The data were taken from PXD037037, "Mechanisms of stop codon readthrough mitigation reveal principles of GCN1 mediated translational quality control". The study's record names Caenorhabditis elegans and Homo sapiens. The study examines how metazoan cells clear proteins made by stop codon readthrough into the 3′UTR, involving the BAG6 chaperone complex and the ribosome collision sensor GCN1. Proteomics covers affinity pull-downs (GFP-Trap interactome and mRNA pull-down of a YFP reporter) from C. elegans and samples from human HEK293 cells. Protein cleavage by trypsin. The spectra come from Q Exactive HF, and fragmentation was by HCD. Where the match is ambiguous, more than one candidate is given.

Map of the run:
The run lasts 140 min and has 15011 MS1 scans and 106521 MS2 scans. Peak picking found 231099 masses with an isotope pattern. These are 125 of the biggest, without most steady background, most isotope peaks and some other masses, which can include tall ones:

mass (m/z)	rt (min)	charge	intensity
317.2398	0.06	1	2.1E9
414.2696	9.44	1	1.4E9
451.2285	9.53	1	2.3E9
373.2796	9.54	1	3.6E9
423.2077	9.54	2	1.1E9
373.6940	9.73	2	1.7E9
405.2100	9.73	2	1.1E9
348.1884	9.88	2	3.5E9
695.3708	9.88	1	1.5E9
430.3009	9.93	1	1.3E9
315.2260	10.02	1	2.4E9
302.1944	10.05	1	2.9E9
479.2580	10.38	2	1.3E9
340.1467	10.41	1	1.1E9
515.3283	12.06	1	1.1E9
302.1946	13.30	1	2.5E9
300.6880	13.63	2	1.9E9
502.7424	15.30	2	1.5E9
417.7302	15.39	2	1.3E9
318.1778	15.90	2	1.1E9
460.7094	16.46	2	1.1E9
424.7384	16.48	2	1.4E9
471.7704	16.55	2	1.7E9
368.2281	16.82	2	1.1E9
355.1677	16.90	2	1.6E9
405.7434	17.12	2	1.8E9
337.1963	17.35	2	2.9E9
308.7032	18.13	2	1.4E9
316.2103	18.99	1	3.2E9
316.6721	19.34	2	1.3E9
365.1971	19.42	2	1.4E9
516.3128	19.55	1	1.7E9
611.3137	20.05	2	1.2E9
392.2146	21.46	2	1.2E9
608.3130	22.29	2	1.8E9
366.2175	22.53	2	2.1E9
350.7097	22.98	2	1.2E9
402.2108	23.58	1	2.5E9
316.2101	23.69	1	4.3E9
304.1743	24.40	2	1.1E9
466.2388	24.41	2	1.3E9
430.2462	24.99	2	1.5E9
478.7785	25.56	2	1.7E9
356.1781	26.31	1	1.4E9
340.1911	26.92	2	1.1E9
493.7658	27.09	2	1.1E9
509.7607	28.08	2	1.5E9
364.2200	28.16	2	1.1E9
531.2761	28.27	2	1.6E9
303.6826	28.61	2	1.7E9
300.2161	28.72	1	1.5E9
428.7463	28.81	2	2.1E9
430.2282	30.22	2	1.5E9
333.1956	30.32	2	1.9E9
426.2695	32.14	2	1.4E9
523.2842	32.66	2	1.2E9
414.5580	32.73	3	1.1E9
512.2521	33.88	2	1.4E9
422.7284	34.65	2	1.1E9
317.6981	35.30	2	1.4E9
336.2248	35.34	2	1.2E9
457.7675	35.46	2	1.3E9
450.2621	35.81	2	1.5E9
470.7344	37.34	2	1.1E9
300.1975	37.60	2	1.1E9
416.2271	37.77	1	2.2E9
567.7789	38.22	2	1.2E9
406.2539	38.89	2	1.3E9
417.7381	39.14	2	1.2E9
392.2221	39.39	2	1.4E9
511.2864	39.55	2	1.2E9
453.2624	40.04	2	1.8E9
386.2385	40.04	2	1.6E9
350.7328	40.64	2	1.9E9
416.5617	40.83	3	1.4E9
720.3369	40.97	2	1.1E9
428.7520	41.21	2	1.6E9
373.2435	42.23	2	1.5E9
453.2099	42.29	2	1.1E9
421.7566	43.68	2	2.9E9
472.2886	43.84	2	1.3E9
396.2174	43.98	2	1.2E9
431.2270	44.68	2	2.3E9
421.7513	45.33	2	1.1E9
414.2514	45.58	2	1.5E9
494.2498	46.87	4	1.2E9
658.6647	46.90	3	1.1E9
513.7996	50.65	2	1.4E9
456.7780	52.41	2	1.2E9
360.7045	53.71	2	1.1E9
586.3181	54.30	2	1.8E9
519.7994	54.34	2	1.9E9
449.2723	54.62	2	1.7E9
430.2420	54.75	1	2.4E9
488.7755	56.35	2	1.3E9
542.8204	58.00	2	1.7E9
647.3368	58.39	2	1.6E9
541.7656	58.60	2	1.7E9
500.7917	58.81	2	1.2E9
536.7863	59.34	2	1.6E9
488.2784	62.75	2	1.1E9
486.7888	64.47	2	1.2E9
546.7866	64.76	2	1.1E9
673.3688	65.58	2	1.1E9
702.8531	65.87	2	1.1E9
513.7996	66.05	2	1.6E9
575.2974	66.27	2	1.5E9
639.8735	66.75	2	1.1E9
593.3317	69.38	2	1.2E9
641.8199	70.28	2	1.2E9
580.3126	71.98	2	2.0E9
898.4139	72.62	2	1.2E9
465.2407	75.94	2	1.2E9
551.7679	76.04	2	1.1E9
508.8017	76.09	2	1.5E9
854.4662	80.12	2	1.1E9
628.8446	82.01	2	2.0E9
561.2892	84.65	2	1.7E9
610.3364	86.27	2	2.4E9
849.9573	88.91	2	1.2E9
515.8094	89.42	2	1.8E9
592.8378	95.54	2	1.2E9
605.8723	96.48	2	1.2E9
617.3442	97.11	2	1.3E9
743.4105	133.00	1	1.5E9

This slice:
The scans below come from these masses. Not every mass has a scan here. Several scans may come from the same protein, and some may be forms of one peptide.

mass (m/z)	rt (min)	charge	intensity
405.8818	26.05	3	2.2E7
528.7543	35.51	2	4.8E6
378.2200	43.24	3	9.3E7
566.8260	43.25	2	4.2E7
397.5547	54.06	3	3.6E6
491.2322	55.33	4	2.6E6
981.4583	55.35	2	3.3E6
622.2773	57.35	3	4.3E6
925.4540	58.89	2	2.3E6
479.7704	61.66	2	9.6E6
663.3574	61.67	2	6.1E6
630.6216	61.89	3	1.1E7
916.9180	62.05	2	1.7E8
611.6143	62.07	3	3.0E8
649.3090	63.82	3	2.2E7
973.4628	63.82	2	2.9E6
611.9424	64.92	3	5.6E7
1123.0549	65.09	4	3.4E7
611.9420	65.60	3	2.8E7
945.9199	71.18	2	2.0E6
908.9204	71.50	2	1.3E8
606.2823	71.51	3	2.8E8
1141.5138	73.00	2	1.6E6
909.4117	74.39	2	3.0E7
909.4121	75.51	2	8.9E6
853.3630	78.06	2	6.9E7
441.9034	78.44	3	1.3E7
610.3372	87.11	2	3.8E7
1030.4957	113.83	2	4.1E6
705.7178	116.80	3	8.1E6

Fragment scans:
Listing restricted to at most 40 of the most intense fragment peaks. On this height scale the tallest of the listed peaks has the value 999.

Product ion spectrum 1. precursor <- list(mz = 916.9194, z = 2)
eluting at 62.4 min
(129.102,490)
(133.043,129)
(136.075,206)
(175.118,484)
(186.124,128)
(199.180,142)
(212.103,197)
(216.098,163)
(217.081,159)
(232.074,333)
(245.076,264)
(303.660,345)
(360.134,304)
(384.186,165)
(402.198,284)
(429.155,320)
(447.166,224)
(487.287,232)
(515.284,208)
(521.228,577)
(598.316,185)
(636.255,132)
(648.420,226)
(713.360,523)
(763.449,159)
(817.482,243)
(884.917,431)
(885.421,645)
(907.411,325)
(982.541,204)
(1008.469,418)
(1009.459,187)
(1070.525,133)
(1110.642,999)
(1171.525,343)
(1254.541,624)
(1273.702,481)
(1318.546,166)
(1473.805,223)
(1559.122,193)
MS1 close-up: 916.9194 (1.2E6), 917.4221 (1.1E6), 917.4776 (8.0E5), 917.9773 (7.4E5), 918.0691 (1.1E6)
Matched peaks: Imm-C(cam) = 133.04, Imm-Y = 136.08, y1 = 175.12, b2 = 186.12, b4-H2O = 384.19, b4 = 402.20, a5 = 487.29, b5 = 515.28, y3 = 521.23, b6-CH4SO = 598.32, y4 = 636.26, parent-CH4SO²⁺ = 884.92, parent-CH4SO²⁺ 13C = 885.42, y7 = 907.41, y8 = 1008.47, y9 = 1171.53, y10 = 1318.55
Candidates, best first:
* KGTDIM(ox)YTGTLDC(cam)WR (0.99)
From: ADP/ATP translocase 2 (SLC25A5, P05141, Homo sapiens)

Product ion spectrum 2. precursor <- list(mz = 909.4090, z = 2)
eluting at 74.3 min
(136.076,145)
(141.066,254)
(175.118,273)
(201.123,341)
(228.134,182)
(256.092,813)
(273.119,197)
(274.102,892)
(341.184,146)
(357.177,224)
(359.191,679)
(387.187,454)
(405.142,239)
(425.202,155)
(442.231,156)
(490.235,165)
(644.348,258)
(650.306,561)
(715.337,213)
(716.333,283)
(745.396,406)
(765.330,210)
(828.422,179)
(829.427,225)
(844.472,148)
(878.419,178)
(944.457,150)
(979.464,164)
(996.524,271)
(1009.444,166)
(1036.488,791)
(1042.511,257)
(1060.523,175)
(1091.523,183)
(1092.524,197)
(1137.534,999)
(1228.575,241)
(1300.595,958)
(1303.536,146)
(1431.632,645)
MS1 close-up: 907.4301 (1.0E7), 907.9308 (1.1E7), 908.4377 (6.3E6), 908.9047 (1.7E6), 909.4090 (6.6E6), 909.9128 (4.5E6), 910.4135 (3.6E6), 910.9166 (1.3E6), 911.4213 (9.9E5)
Matched peaks: Imm-Y = 136.08, b2-H2O = 141.07, b3-H2O = 256.09, b3 = 274.10, a4 = 359.19, b4 = 387.19, y7²⁺ = 490.24, y4 = 650.31, y5 = 765.33, y6 = 878.42, y7 = 979.46, y8 = 1036.49, y9 = 1137.53, y10 = 1300.60, y11 = 1431.63
Candidates, best first:
* GTDIMYTGTLDC(cam)WR(cit)K (0.60)
From: ADP/ATP translocase 2 (SLC25A5, P05141, Homo sapiens), if the peptide is right

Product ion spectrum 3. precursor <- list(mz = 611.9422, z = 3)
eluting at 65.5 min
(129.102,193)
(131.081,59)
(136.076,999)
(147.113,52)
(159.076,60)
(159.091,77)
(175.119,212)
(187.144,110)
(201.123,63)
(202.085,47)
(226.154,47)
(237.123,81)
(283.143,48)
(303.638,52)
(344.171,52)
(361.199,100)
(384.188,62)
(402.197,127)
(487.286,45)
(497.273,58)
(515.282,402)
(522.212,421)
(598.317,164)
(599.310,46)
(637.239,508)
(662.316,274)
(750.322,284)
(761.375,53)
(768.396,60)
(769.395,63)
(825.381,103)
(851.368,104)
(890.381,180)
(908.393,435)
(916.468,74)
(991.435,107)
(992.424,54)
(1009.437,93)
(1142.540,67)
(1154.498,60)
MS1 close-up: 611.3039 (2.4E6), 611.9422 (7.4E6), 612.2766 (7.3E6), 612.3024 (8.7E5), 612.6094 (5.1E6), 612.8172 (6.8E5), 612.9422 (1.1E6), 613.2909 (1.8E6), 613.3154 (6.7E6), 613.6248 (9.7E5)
Matched peaks: none
Candidates, best first: no confident match

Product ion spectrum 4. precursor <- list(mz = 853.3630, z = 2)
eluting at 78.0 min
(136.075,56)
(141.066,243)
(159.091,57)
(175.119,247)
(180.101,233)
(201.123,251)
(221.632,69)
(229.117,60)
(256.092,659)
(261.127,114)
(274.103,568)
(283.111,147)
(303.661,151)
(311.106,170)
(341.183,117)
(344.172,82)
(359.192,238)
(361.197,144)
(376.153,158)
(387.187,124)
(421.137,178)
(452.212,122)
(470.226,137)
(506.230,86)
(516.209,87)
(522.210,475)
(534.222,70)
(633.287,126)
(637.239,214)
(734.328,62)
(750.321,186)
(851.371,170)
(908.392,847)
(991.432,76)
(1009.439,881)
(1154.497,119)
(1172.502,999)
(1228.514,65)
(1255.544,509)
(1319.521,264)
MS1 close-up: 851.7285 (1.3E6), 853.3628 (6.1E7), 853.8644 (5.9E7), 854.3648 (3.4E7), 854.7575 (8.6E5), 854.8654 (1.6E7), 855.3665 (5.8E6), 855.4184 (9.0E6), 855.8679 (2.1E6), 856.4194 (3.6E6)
Matched peaks: none
Candidates, best first: unidentified

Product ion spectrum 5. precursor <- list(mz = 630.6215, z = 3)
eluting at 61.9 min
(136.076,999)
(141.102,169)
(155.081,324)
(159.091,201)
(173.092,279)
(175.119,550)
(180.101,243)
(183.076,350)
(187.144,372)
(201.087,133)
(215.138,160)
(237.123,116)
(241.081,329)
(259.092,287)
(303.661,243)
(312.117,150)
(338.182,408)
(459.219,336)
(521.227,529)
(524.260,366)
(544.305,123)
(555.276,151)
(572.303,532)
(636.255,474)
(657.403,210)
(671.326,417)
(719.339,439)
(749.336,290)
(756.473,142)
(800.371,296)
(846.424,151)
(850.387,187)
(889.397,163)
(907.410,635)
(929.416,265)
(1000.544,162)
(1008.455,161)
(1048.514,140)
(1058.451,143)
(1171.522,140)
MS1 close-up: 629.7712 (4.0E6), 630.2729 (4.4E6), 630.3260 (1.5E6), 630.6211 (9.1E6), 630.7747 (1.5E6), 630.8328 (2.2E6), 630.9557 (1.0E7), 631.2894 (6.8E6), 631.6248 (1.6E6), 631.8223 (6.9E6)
Matched peaks: Imm-Y = 136.08, Imm-W = 159.09, y1 = 175.12, internal TL-CO = 187.14, internal TL = 215.14, b4 = 459.22, y3 = 521.23, a5 = 544.31, b5-NH3 = 555.28, b5 = 572.30, y4 = 636.26, b6 = 719.34, y5 = 749.34, y6 = 850.39, y7-H2O = 889.40, y7 = 907.41, y8 = 1008.46, y9 = 1171.52
Candidates, best first:
* K(cam)GTDIM(ox)YTGTLDC(cam)WR (0.45)
* (cam)-KGTDIM(ox)YTGTLDC(cam)WR (0.30)
The doubt is over which residue is modified.
From: ADP/ATP translocase 2 (SLC25A5, P05141, Homo sapiens), if the peptide is right

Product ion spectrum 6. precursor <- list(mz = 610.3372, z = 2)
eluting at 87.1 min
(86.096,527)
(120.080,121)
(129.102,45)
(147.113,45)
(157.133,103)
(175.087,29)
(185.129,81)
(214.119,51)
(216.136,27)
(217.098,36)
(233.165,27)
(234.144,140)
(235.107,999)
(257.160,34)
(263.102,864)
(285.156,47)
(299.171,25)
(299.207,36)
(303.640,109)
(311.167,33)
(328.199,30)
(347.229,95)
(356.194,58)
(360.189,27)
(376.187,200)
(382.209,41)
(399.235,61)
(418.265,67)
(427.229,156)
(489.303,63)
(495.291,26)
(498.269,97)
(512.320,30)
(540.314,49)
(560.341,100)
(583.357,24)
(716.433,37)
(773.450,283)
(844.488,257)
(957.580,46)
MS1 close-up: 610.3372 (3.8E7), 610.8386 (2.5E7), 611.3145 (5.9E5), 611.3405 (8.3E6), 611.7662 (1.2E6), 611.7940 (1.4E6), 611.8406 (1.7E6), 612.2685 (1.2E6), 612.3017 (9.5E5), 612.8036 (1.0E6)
Matched peaks: Imm-L/I = 86.10, Imm-F = 120.08, y1-H2O = 129.10, y1 = 147.11, internal LA-CO = 157.13, internal LA = 185.13, internal GGV = 214.12, y2-H2O = 216.14, y2 = 234.14, a2 = 235.11, b2 = 263.10, internal AGGV = 285.16, internal LAGG = 299.17, y3 = 347.23, b3 = 376.19, y4 = 418.27, y5 = 489.30, y6 = 560.34, y8 = 716.43, y9 = 773.45, y10 = 844.49, y11 = 957.58
Candidates, best first:
* DFLAGGVAAAISK (0.99)
From: ADP/ATP translocase 2 (SLC25A5, P05141, Homo sapiens)

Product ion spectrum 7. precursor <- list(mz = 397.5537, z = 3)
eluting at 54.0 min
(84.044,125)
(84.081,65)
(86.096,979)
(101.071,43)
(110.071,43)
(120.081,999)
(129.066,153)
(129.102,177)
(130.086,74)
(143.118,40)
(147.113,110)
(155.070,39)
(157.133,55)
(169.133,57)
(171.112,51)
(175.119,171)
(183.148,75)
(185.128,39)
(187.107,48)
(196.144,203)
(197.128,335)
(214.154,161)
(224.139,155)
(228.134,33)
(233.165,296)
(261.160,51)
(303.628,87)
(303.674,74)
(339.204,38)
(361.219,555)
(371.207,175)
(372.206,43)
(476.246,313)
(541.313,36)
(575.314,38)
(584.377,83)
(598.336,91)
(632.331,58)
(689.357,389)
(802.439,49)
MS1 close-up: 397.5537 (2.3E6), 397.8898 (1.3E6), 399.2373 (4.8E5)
Matched peaks: Imm-Q-NH3 = 84.04, Imm-L/I = 86.10, a1 = 101.07, Imm-F = 120.08, internal LG-CO = 143.12, internal LG = 171.11, y1 = 175.12, a2 = 214.15, b2-H2O = 224.14, internal LGG = 228.13, internal IF-CO = 233.17, internal IF = 261.16, y2 = 361.22, b3-H2O = 371.21, y3 = 476.25, b5-H2O = 541.31, y4 = 575.31, b6-H2O = 598.34, y5 = 632.33, y6 = 689.36, y7 = 802.44
Candidates, best first:
* QIFLGGVDK(cm)R (0.75)
From: ADP/ATP translocase 2 (SLC25A5, P05141, Homo sapiens), if the peptide is right

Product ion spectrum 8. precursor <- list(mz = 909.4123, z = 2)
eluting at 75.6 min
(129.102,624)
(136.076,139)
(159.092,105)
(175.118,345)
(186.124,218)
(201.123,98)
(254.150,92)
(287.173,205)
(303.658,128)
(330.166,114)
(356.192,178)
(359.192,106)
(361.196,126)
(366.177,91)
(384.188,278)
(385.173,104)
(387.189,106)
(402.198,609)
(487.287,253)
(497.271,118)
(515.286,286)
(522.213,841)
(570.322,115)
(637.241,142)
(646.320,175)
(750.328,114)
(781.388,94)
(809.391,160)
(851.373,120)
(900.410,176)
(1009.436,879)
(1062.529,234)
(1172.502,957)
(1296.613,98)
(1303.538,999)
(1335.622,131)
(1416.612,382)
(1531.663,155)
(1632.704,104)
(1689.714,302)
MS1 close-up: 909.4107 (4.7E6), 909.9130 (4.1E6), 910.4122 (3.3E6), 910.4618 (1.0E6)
Matched peaks: none
Candidates, best first: no confident match

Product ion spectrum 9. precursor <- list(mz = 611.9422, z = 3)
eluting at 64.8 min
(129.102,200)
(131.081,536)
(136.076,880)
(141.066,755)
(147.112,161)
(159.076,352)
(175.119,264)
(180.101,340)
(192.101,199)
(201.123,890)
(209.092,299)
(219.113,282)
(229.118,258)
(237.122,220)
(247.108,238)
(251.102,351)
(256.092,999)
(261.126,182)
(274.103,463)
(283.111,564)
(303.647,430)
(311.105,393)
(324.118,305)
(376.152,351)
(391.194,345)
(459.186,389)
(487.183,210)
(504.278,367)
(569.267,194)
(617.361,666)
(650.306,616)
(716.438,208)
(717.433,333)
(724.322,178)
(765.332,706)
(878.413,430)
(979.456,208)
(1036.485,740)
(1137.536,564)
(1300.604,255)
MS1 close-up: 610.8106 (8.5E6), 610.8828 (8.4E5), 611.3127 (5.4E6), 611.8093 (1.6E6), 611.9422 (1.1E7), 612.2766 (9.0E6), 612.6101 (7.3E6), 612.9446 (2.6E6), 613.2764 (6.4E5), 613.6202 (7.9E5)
Matched peaks: y1-H2O = 129.10, a2 = 131.08, Imm-Y = 136.08, b2-H2O = 141.07, y1 = 147.11, b2 = 159.08, internal DI-CO = 201.12, internal DI = 229.12, b3-H2O = 256.09, internal IM(ox) = 261.13, b3 = 274.10, internal M(ox)Y-CO = 283.11, internal M(ox)Y = 311.11, internal DIM(ox) = 376.15, y9²⁺ = 569.27, y4 = 650.31, y11²⁺ = 724.32, y5 = 765.33, y6 = 878.41, y7 = 979.46, y8 = 1036.49, y9 = 1137.54, y10 = 1300.60
Candidates, best first:
* GTDIM(ox)YTGTLDC(cam)WR(cit)K (0.45)
From: ADP/ATP translocase 2 (SLC25A5, P05141, Homo sapiens), if the peptide is right

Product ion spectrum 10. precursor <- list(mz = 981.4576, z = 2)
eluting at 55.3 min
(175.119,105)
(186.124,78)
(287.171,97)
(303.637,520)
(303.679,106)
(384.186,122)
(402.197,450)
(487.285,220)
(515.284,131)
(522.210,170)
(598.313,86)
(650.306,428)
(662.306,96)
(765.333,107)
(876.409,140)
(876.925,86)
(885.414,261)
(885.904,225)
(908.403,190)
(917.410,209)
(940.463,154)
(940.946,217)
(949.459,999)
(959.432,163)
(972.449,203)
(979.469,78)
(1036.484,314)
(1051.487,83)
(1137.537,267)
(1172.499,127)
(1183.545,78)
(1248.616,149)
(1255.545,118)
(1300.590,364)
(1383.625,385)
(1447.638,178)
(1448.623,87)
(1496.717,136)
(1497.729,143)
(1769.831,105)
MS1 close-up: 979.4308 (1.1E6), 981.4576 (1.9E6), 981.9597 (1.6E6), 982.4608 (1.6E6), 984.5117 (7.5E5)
Matched peaks: none
Candidates, best first: none found

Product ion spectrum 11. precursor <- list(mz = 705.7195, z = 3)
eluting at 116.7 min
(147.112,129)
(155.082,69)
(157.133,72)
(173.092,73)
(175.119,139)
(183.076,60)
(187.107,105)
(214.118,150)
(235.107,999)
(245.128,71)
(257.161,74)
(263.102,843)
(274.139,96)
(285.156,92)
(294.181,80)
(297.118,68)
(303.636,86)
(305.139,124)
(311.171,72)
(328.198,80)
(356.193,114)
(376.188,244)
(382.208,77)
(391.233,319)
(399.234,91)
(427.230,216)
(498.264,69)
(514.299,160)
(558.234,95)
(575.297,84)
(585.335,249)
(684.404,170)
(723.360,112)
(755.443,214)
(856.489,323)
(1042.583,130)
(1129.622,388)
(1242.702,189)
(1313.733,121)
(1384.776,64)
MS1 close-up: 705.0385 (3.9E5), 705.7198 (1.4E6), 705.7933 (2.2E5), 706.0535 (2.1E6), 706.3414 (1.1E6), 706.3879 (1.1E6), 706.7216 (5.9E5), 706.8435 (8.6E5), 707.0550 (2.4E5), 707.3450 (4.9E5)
Against scan 6, this peptide measures about 895.48 Da heavier. Shared peaks include that scan's b2 and b3. Shifted by that mass: scan 6's y1 to 1042.58 (y9 here), y2 to 1129.62 (y10 here), y3 to 1242.70 (y11 here), y4 to 1313.73 (y12 here), y5 to 1384.78 (y13 here).
Matched peaks: internal TA-H2O = 155.08, internal TA = 173.09, y1 = 175.12, internal GGV = 214.12, a2 = 235.11, b2 = 263.10, internal SK(cm) = 274.14, internal AGGV = 285.16, b3 = 376.19, y3-H2O = 399.23, y4 = 514.30, y5 = 585.34, y6 = 684.40, y7 = 755.44, y8 = 856.49, y9 = 1042.58, y10 = 1129.62, y11 = 1242.70, y12 = 1313.73, y13 = 1384.78
Candidates, best first:
* DFLAGGVAAAISK(cm)TAVAPIER (0.75)
From: ADP/ATP translocase 2 (SLC25A5, P05141, Homo sapiens), if the peptide is right

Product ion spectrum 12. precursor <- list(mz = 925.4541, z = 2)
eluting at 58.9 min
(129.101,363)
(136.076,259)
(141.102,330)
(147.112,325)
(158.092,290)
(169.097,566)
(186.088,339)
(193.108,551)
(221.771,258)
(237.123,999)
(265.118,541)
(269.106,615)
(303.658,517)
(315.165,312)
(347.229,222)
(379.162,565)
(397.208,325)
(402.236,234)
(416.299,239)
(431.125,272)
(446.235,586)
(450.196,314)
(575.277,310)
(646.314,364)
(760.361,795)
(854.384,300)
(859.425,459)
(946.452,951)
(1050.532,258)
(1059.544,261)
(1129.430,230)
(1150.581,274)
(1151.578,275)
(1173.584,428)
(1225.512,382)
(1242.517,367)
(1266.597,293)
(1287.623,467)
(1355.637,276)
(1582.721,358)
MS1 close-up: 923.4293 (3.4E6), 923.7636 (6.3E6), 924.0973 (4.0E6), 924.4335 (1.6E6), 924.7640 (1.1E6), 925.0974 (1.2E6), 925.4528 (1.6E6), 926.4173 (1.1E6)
Matched peaks: y1-H2O = 129.10, Imm-Y = 136.08, y1 = 147.11, internal NA-CO = 158.09, internal NA = 186.09, a2 = 237.12, b2 = 265.12, y3-NH3 = 315.17, b3 = 379.16, y4 = 446.24, b4 = 450.20, y5 = 575.28, y6 = 646.31, y7 = 760.36, y8 = 859.43, y9 = 946.45, y10 = 1059.54, y11 = 1173.58, y12 = 1287.62
Candidates, best first:
* TYNALNNLSVNAENQGK (0.99)
From: Armadillo repeat-containing X-linked protein 1 (ARMCX1, Q9P291, Homo sapiens)

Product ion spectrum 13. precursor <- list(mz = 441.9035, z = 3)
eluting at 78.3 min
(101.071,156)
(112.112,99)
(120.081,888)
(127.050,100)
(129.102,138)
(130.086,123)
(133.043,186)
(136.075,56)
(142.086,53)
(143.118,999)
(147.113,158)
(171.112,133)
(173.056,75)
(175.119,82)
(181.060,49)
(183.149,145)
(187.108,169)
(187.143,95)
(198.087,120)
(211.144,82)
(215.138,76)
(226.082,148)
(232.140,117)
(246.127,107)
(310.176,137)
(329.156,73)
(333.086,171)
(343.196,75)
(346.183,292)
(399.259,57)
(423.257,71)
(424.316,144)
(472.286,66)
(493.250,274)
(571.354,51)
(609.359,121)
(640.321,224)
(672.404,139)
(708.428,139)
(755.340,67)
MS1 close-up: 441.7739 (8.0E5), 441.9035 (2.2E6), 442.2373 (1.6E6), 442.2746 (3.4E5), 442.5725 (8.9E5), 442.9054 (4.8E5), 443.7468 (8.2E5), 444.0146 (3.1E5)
Matched peaks: y1-H2O = 129.10, y1-NH3 = 130.09, Imm-C(cam) = 133.04, Imm-Y = 136.08, a2 = 143.12, y1 = 147.11, b2 = 171.11, y2 = 310.18, internal GDC(cam) = 333.09, internal LVK(cm) = 399.26, y3 = 423.26, y4 = 609.36, y5 = 708.43
Candidates, best first:
* GLGDC(cam)LVK(cm)IYK (0.75)
From: ADP/ATP translocase 2 (SLC25A5, P05141, Homo sapiens), if the peptide is right

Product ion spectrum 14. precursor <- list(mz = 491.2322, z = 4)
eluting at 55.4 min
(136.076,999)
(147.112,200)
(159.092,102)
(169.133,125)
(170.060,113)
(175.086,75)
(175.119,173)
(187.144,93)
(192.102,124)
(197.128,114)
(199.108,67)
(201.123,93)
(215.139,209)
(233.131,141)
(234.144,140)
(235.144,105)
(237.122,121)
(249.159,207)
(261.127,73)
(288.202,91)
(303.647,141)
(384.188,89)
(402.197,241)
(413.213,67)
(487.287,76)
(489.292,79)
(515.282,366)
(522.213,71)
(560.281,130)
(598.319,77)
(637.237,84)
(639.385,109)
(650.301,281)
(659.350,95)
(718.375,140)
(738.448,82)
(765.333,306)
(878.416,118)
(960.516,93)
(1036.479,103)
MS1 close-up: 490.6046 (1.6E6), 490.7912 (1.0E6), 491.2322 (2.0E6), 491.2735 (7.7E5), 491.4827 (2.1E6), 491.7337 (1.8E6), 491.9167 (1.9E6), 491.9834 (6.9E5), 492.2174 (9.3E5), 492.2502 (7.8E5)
Matched peaks: Imm-Y = 136.08, y1 = 147.11, Imm-W = 159.09, internal TL-CO = 187.14, internal TL-H2O = 197.13, internal TL = 215.14, internal IM(ox)-CO = 233.13, internal IM(ox) = 261.13, b4-H2O = 384.19, b4 = 402.20, a5 = 487.29, b5 = 515.28, b6-CH4SO = 598.32, y4 = 650.30, y5 = 765.33, y6 = 878.42, y8 = 1036.48
Candidates, best first:
* KGTDIM(ox)YTGTLDC(cam)WR(cit)K (0.40)
From: ADP/ATP translocase 2 (SLC25A5, P05141, Homo sapiens), if the peptide is right

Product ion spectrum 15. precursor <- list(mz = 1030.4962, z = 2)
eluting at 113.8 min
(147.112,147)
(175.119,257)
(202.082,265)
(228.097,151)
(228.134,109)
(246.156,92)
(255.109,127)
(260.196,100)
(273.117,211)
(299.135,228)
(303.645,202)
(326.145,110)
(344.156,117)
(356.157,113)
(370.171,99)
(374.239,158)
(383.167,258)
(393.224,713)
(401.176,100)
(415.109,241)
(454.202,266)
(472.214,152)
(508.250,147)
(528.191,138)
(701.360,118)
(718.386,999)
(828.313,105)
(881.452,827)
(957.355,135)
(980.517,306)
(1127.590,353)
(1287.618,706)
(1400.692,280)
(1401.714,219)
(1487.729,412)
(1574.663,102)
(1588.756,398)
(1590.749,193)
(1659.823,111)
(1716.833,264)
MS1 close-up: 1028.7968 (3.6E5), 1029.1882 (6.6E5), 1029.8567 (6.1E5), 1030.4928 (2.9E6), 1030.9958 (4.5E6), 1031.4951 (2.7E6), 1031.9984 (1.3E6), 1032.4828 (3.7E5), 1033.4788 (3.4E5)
Matched peaks: y1 = 175.12, b3 = 202.08, y2 = 246.16, b4-H2O = 255.11, b4 = 273.12, b5-H2O = 326.15, b5 = 344.16, b6-H2O = 383.17, y3 = 393.22, b6 = 401.18, b7-H2O = 454.20, b7 = 472.21, y4 = 508.25, y6-NH3 = 701.36, y6 = 718.39, y7 = 881.45, y8 = 980.52, y9 = 1127.59, y10 = 1287.62, y11 = 1400.69, y12 = 1487.73, y14 = 1659.82, y15 = 1716.83
Candidates, best first:
* SGGAAGATSLC(cam)FVYPLDFAR (0.99)
From: ADP/ATP translocase 2 (SLC25A5, P05141, Homo sapiens) (or a close relative)

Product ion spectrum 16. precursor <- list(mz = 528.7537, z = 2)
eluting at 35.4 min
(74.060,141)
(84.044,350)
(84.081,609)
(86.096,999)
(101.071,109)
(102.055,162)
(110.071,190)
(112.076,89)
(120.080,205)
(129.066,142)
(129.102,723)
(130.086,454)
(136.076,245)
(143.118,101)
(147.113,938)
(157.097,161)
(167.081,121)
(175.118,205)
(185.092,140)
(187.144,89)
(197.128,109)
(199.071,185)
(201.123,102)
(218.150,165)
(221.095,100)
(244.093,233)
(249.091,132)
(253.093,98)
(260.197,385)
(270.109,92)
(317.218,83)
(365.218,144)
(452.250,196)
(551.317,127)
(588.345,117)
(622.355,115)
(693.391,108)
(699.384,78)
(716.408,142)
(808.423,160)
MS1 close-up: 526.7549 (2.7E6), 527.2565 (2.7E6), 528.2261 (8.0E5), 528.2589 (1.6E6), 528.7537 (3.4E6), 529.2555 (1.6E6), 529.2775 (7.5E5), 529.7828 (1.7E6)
Matched peaks: Imm-T = 74.06, Imm-K-NH3 = 84.08, Imm-F = 120.08, y1-H2O = 129.10, y1-NH3 = 130.09, y1 = 147.11, b2-CH4SO = 185.09, y2-NH3 = 201.12, y2 = 218.15, a2 = 221.10, b2 = 249.09, y3 = 365.22, y4 = 452.25, y5 = 551.32, y6 = 622.36, y7 = 693.39, y8 = 808.42
Candidates, best first:
* M(ox)TDAAVSFAK (0.99)
From: ADP/ATP translocase 2 (SLC25A5, P05141, Homo sapiens)

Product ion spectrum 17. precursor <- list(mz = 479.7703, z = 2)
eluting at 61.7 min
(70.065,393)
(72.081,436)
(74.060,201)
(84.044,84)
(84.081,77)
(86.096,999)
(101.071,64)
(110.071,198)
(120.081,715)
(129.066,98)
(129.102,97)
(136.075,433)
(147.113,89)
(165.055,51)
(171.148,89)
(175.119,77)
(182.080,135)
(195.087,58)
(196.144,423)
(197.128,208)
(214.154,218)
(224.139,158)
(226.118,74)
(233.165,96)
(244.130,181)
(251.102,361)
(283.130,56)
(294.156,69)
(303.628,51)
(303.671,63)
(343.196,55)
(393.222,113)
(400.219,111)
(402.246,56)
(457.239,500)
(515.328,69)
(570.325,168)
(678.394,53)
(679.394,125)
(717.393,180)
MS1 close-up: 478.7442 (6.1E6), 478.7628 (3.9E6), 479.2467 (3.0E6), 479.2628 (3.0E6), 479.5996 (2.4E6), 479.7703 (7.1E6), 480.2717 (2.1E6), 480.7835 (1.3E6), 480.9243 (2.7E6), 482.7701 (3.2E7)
Matched peaks: Imm-V = 72.08, Imm-Q-NH3 = 84.04, Imm-K-NH3 = 84.08, Imm-L/I = 86.10, a1 = 101.07, Imm-F = 120.08, y1-H2O = 129.10, y1 = 147.11, a2 = 214.15, b2-H2O = 224.14, y2-H2O = 226.12, y2 = 244.13, y3 = 343.20, y4 = 400.22, y5 = 457.24, y6 = 570.33, y7 = 717.39
Candidates, best first:
* QIFLGGVD(-h2o)K (0.90)
From: ADP/ATP translocase 2 (SLC25A5, P05141, Homo sapiens) (or a close relative)

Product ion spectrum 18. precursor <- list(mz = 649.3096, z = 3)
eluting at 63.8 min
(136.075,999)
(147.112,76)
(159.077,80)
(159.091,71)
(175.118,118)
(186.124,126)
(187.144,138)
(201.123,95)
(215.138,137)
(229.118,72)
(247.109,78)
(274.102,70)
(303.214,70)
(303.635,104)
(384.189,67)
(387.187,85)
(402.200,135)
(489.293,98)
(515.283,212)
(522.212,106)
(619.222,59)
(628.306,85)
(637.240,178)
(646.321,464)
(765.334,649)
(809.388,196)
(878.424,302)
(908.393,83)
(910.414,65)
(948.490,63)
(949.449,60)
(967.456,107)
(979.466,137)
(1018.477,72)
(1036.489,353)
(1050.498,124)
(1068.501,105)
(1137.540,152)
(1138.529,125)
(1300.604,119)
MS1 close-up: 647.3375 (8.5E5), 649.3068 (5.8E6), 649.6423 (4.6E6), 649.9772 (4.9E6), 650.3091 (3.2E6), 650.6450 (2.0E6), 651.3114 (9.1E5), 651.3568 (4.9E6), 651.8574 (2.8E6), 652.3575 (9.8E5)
Against scan 1, this peptide measures about 113.08 Da heavier. Shared peaks include that scan's b2, b4 and b5.
Matched peaks: Imm-Y = 136.08, y1 = 147.11, internal GT = 159.08, Imm-W = 159.09, b2 = 186.12, internal TL-CO = 187.14, internal DI-CO = 201.12, internal TL = 215.14, internal DI = 229.12, internal GTD = 274.10, b4-H2O = 384.19, internal GTDI = 387.19, b4 = 402.20, b5 = 515.28, b6-H2O = 628.31, b6 = 646.32, y5 = 765.33, b7 = 809.39, y6 = 878.42, b9-H2O = 949.45, b9 = 967.46, y7 = 979.47, y8-H2O = 1018.48, y8 = 1036.49, b10-H2O = 1050.50, b10 = 1068.50, y9 = 1137.54, y10 = 1300.60
Candidates, best first:
* KGTDIMYTGTLDC(cam)WR(cit)K (0.90)
From: ADP/ATP translocase 2 (SLC25A5, P05141, Homo sapiens)

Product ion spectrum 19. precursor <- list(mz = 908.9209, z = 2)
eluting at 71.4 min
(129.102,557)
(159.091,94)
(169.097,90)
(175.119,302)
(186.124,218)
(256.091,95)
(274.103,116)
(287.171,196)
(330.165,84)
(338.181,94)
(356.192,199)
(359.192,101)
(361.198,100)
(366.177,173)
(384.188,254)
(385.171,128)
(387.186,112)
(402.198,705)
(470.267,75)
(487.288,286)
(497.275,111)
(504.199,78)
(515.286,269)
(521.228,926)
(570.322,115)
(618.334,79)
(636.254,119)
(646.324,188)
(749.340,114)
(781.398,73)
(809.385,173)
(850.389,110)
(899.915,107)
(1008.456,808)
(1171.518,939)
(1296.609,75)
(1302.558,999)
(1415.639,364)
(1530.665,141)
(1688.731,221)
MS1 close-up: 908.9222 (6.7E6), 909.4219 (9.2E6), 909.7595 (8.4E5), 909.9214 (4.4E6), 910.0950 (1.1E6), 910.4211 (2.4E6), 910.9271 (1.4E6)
Against scan 1, this peptide measures about 16.00 Da lighter. Shared peaks include that scan's b2, b4, b5, y1, y3, y4, y8 and y9. Moved by the same mass: scan 1's y10 to 1302.56.
Matched peaks: Imm-W = 159.09, b2-NH3 = 169.10, y1 = 175.12, b2 = 186.12, internal GTD-H2O = 256.09, internal GTD = 274.10, b3 = 287.17, internal TDI = 330.17, y2 = 361.20, b4-H2O = 384.19, b4-NH3 = 385.17, internal GTDI = 387.19, b4 = 402.20, a5 = 487.29, b5-H2O = 497.28, y3-NH3 = 504.20, b5 = 515.29, y3 = 521.23, y4 = 636.25, b6 = 646.32, y5 = 749.34, b7 = 809.39, y6 = 850.39, parent-H2O²⁺ = 899.92, y8 = 1008.46, y9 = 1171.52, b12 = 1296.61, y10 = 1302.56, y11 = 1415.64, y12 = 1530.67, y14 = 1688.73
Candidates, best first:
* KGTDIMYTGTLDC(cam)WR (0.99)
From: ADP/ATP translocase 2 (SLC25A5, P05141, Homo sapiens)

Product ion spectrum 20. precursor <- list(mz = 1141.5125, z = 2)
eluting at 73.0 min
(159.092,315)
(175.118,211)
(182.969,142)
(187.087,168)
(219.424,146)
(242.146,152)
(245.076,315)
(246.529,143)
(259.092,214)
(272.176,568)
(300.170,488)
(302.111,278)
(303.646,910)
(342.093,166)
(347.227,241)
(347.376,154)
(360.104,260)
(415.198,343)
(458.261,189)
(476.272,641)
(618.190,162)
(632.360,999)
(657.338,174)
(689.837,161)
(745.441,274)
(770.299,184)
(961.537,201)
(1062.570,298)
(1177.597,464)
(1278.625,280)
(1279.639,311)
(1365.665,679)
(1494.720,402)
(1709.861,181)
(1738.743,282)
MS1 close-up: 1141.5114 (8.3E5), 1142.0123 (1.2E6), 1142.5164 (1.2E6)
Matched peaks: Imm-W = 159.09, internal DE = 245.08, internal EE = 259.09, a2 = 272.18, b2 = 300.17, internal WD = 302.11, internal DED-H2O = 342.09, y3 = 347.23, internal DED = 360.10, b3 = 415.20, y4-H2O = 458.26, y4 = 476.27, y6 = 632.36, y7 = 745.44, b6-H2O = 770.30, y9 = 961.54, y10 = 1062.57, y11 = 1177.60, y12 = 1278.63, y12 13C = 1279.64, y13 = 1365.67, y14 = 1494.72
Candidates, best first:
* IWDEDEESTDTSEIGVETVK (0.99)
From: Armadillo repeat-containing X-linked protein 1 (ARMCX1, Q9P291, Homo sapiens)

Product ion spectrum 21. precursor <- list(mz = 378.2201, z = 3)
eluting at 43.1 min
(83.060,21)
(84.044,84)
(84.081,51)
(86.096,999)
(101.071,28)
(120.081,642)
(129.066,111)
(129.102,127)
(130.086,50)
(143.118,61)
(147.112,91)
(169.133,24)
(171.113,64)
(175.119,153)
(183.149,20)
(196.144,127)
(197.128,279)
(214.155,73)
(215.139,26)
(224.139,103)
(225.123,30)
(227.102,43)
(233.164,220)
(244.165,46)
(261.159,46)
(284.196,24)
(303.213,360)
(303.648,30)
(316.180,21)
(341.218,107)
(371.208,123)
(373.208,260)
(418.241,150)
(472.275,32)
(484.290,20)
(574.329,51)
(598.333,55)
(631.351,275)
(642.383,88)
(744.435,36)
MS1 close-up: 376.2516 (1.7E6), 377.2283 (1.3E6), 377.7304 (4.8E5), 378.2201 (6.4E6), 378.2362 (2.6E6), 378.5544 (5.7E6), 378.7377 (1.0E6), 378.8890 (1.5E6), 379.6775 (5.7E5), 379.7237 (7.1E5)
Compared with scan 17, this peptide measures about 174.11 Da heavier. Moved by the same mass: scan 17's y2 to 418.24 (y3 here), y4 to 574.33 (y5 here), y5 to 631.35 (y6 here), y6 to 744.44 (y7 here).
Matched peaks: Imm-Q-NH3 = 84.04, Imm-K-NH3 = 84.08, Imm-L/I = 86.10, a1 = 101.07, Imm-F = 120.08, internal LG-CO = 143.12, internal LG = 171.11, y1 = 175.12, a2 = 214.16, b2-H2O = 224.14, b2-NH3 = 225.12, internal IF-CO = 233.16, internal IF = 261.16, y2 = 303.21, y6²⁺ = 316.18, b3-H2O = 371.21, y3 = 418.24, b4-H2O = 484.29, y5 = 574.33, b6-H2O = 598.33, y6 = 631.35, y7 = 744.44
Candidates, best first:
* QIFLGGVDKR (0.99)
From: ADP/ATP translocase 2 (SLC25A5, P05141, Homo sapiens)

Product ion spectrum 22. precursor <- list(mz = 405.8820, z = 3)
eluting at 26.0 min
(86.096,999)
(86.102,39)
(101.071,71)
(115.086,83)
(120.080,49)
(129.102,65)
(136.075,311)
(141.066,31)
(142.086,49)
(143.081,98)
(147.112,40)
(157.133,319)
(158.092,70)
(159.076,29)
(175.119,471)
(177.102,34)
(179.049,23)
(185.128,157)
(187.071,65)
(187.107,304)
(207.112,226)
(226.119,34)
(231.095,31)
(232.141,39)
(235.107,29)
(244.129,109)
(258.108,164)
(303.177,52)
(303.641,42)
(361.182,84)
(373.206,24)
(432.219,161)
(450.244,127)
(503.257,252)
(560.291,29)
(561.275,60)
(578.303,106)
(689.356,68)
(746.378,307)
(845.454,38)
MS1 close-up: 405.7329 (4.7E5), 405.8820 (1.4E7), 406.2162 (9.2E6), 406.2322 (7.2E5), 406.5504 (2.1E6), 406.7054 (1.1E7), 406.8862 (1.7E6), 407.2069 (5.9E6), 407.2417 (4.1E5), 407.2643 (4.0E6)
Matched peaks: Imm-L/I = 86.10, internal AA-CO = 115.09, internal AA = 143.08, a2 = 157.13, y1-NH3 = 158.09, internal AD-CO = 159.08, y1 = 175.12, b2 = 185.13, internal AD = 187.07, internal GK(cm) = 244.13, internal AAD = 258.11, y4 = 432.22, y5 = 503.26, y6 = 689.36, y7 = 746.38, y8 = 845.45
Candidates, best first:
* LAADVGK(cm)AGAER (0.75)
From: ADP/ATP translocase 2 (SLC25A5, P05141, Homo sapiens), if the peptide is right

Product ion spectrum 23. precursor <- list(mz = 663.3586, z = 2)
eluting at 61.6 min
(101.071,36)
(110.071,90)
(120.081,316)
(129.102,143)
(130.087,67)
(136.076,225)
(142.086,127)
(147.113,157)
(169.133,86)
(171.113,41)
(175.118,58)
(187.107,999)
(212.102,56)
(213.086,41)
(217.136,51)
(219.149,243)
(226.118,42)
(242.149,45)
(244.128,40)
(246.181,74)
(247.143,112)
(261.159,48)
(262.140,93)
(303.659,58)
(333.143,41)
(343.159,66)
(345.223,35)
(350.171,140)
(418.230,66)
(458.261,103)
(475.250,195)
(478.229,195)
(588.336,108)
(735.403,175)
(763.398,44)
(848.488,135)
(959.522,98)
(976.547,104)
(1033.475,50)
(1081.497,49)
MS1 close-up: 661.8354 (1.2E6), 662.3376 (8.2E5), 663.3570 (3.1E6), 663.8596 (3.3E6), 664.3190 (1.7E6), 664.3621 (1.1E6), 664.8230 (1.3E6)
Matched peaks: Imm-Q = 101.07, Imm-F = 120.08, y1-H2O = 129.10, y1-NH3 = 130.09, Imm-Y = 136.08, y1 = 147.11, internal LG = 171.11, internal QI = 242.15, y2-H2O = 244.13, internal IF = 261.16, y2 = 262.14, b2-NH3 = 333.14, b2 = 350.17, y4 = 418.23, y5 = 475.25, b3 = 478.23, y6 = 588.34, y7 = 735.40, y8 = 848.49, y9-NH3 = 959.52, y9 = 976.55
Candidates, best first:
* YK(cm)QIFLGGVDK (0.75)
From: ADP/ATP translocase 2 (SLC25A5, P05141, Homo sapiens) (or a close relative), if the peptide is right

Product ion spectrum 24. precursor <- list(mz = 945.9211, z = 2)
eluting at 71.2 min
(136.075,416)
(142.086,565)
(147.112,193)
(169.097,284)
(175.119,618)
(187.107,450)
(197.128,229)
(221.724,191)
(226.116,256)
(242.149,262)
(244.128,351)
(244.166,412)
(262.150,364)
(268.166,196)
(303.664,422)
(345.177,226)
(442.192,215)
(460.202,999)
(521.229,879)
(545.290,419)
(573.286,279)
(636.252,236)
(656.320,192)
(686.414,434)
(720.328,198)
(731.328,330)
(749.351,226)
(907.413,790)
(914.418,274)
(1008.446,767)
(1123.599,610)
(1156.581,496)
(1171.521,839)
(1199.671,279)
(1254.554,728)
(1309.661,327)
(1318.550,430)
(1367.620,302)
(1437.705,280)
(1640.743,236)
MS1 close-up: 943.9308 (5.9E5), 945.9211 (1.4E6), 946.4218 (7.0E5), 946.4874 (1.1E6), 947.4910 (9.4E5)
Compared with scan 1, this peptide measures about 58.00 Da heavier. Recurring here: scan 1's y1, y3, y4, y7, y8, y9 and y10. Moved by the same mass: that scan's b2 to 244.13, b4 to 460.20, b5 to 573.29.
Matched peaks: Imm-Y = 136.08, y1 = 175.12, b2-H2O = 226.12, b2 = 244.13, b3 = 345.18, b7²⁺ = 442.19, b4 = 460.20, y3 = 521.23, a5 = 545.29, b5 = 573.29, y4 = 636.25, b6-CH4SO = 656.32, b6 = 720.33, y5-H2O = 731.33, y5 = 749.35, y7 = 907.41, y8 = 1008.45, y9 = 1171.52, y10-CH4SO = 1254.55, y10 = 1318.55, y14-CH4SO = 1640.74
Candidates, best first:
* K(cm)GTDIM(ox)YTGTLDC(cam)WR (0.75)
From: ADP/ATP translocase 2 (SLC25A5, P05141, Homo sapiens), if the peptide is right

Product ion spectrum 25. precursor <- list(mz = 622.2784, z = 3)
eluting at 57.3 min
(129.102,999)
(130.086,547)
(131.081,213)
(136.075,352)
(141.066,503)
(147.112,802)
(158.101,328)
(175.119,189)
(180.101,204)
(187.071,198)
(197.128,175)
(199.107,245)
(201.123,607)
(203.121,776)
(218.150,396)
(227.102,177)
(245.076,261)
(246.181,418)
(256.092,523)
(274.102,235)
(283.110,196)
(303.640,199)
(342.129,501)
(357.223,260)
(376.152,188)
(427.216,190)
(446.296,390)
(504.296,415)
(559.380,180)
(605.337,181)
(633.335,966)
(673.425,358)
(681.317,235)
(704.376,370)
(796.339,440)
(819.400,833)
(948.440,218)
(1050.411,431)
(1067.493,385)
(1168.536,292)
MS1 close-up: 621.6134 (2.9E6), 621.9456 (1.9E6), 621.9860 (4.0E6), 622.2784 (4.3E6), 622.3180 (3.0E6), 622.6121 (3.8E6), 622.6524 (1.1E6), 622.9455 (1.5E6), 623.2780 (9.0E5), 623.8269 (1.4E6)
Matched peaks: y1-H2O = 129.10, y1-NH3 = 130.09, a2 = 131.08, Imm-Y = 136.08, b2-H2O = 141.07, y1 = 147.11, b3-H2O = 256.09, b3 = 274.10, internal DIM(ox) = 376.15, y4 = 681.32, y5 = 796.34, y8 = 1067.49, y9 = 1168.54
Candidates, best first:
* GTDIM(ox)YTGTLDC(cam)W(diox)RK (0.40)
From: ADP/ATP translocase 2 (SLC25A5, P05141, Homo sapiens), if the peptide is right

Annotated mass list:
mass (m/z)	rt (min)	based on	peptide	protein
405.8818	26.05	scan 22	LAADVGK(cm)AGAER (uncertain)	SLC25A5, if the peptide is right
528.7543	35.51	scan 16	M(ox)TDAAVSFAK	SLC25A5
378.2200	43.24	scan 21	QIFLGGVDKR	SLC25A5
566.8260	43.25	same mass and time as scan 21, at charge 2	QIFLGGVDKR	SLC25A5
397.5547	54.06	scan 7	QIFLGGVDK(cm)R (uncertain)	SLC25A5, if the peptide is right
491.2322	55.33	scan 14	KGTDIM(ox)YTGTLDC(cam)WR(cit)K (only a guess)	SLC25A5, if the peptide is right
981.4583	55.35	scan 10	unassigned	-
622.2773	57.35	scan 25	GTDIM(ox)YTGTLDC(cam)W(diox)RK (only a guess)	SLC25A5, if the peptide is right
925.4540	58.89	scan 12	TYNALNNLSVNAENQGK	ARMCX1
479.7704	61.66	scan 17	QIFLGGVD(-h2o)K	SLC25A5 (or a close relative)
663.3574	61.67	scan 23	YK(cm)QIFLGGVDK (uncertain)	SLC25A5 (or a close relative), if the peptide is right
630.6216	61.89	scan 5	K(cam)GTDIM(ox)YTGTLDC(cam)WR (only a guess)	SLC25A5, if the peptide is right
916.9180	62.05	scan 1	KGTDIM(ox)YTGTLDC(cam)WR	SLC25A5
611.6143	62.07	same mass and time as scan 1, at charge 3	KGTDIM(ox)YTGTLDC(cam)WR	SLC25A5
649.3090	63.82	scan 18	KGTDIMYTGTLDC(cam)WR(cit)K	SLC25A5
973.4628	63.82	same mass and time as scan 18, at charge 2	KGTDIMYTGTLDC(cam)WR(cit)K	SLC25A5
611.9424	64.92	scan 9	GTDIM(ox)YTGTLDC(cam)WR(cit)K (only a guess)	SLC25A5, if the peptide is right
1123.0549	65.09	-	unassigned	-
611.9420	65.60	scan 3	unassigned	-
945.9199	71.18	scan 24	K(cm)GTDIM(ox)YTGTLDC(cam)WR (uncertain)	SLC25A5, if the peptide is right
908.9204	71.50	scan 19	KGTDIMYTGTLDC(cam)WR	SLC25A5
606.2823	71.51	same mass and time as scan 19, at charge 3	KGTDIMYTGTLDC(cam)WR	SLC25A5
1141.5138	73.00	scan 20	IWDEDEESTDTSEIGVETVK	ARMCX1
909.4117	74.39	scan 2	GTDIMYTGTLDC(cam)WR(cit)K (uncertain)	SLC25A5, if the peptide is right
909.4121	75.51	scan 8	unassigned	-
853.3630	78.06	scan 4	unassigned	-
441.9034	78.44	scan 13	GLGDC(cam)LVK(cm)IYK (uncertain)	SLC25A5, if the peptide is right
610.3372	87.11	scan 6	DFLAGGVAAAISK	SLC25A5
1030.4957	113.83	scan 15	SGGAAGATSLC(cam)FVYPLDFAR	SLC25A5 (or a close relative)
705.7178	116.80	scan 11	DFLAGGVAAAISK(cm)TAVAPIER (uncertain)	SLC25A5, if the peptide is right

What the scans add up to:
- Scans 1, 6, 15, 16, 17, 18, 19 and 21: 7 peptides of ADP/ATP translocase 2 (SLC25A5, P05141, Homo sapiens). These scans cover residues 1-23, 97-106, 119-138 and 245-260 of its 298 residues. 2 of the peptides could also come from a close relative. Scans 2, 5, 7, 9, 11, 13, 14, 22, 23, 24 and 25 may belong here too.
- Scans 12 and 20: 2 peptides of Armadillo repeat-containing X-linked protein 1 (ARMCX1, Q9P291, Homo sapiens). These scans cover residues 37-56 and 267-283 of its 453 residues.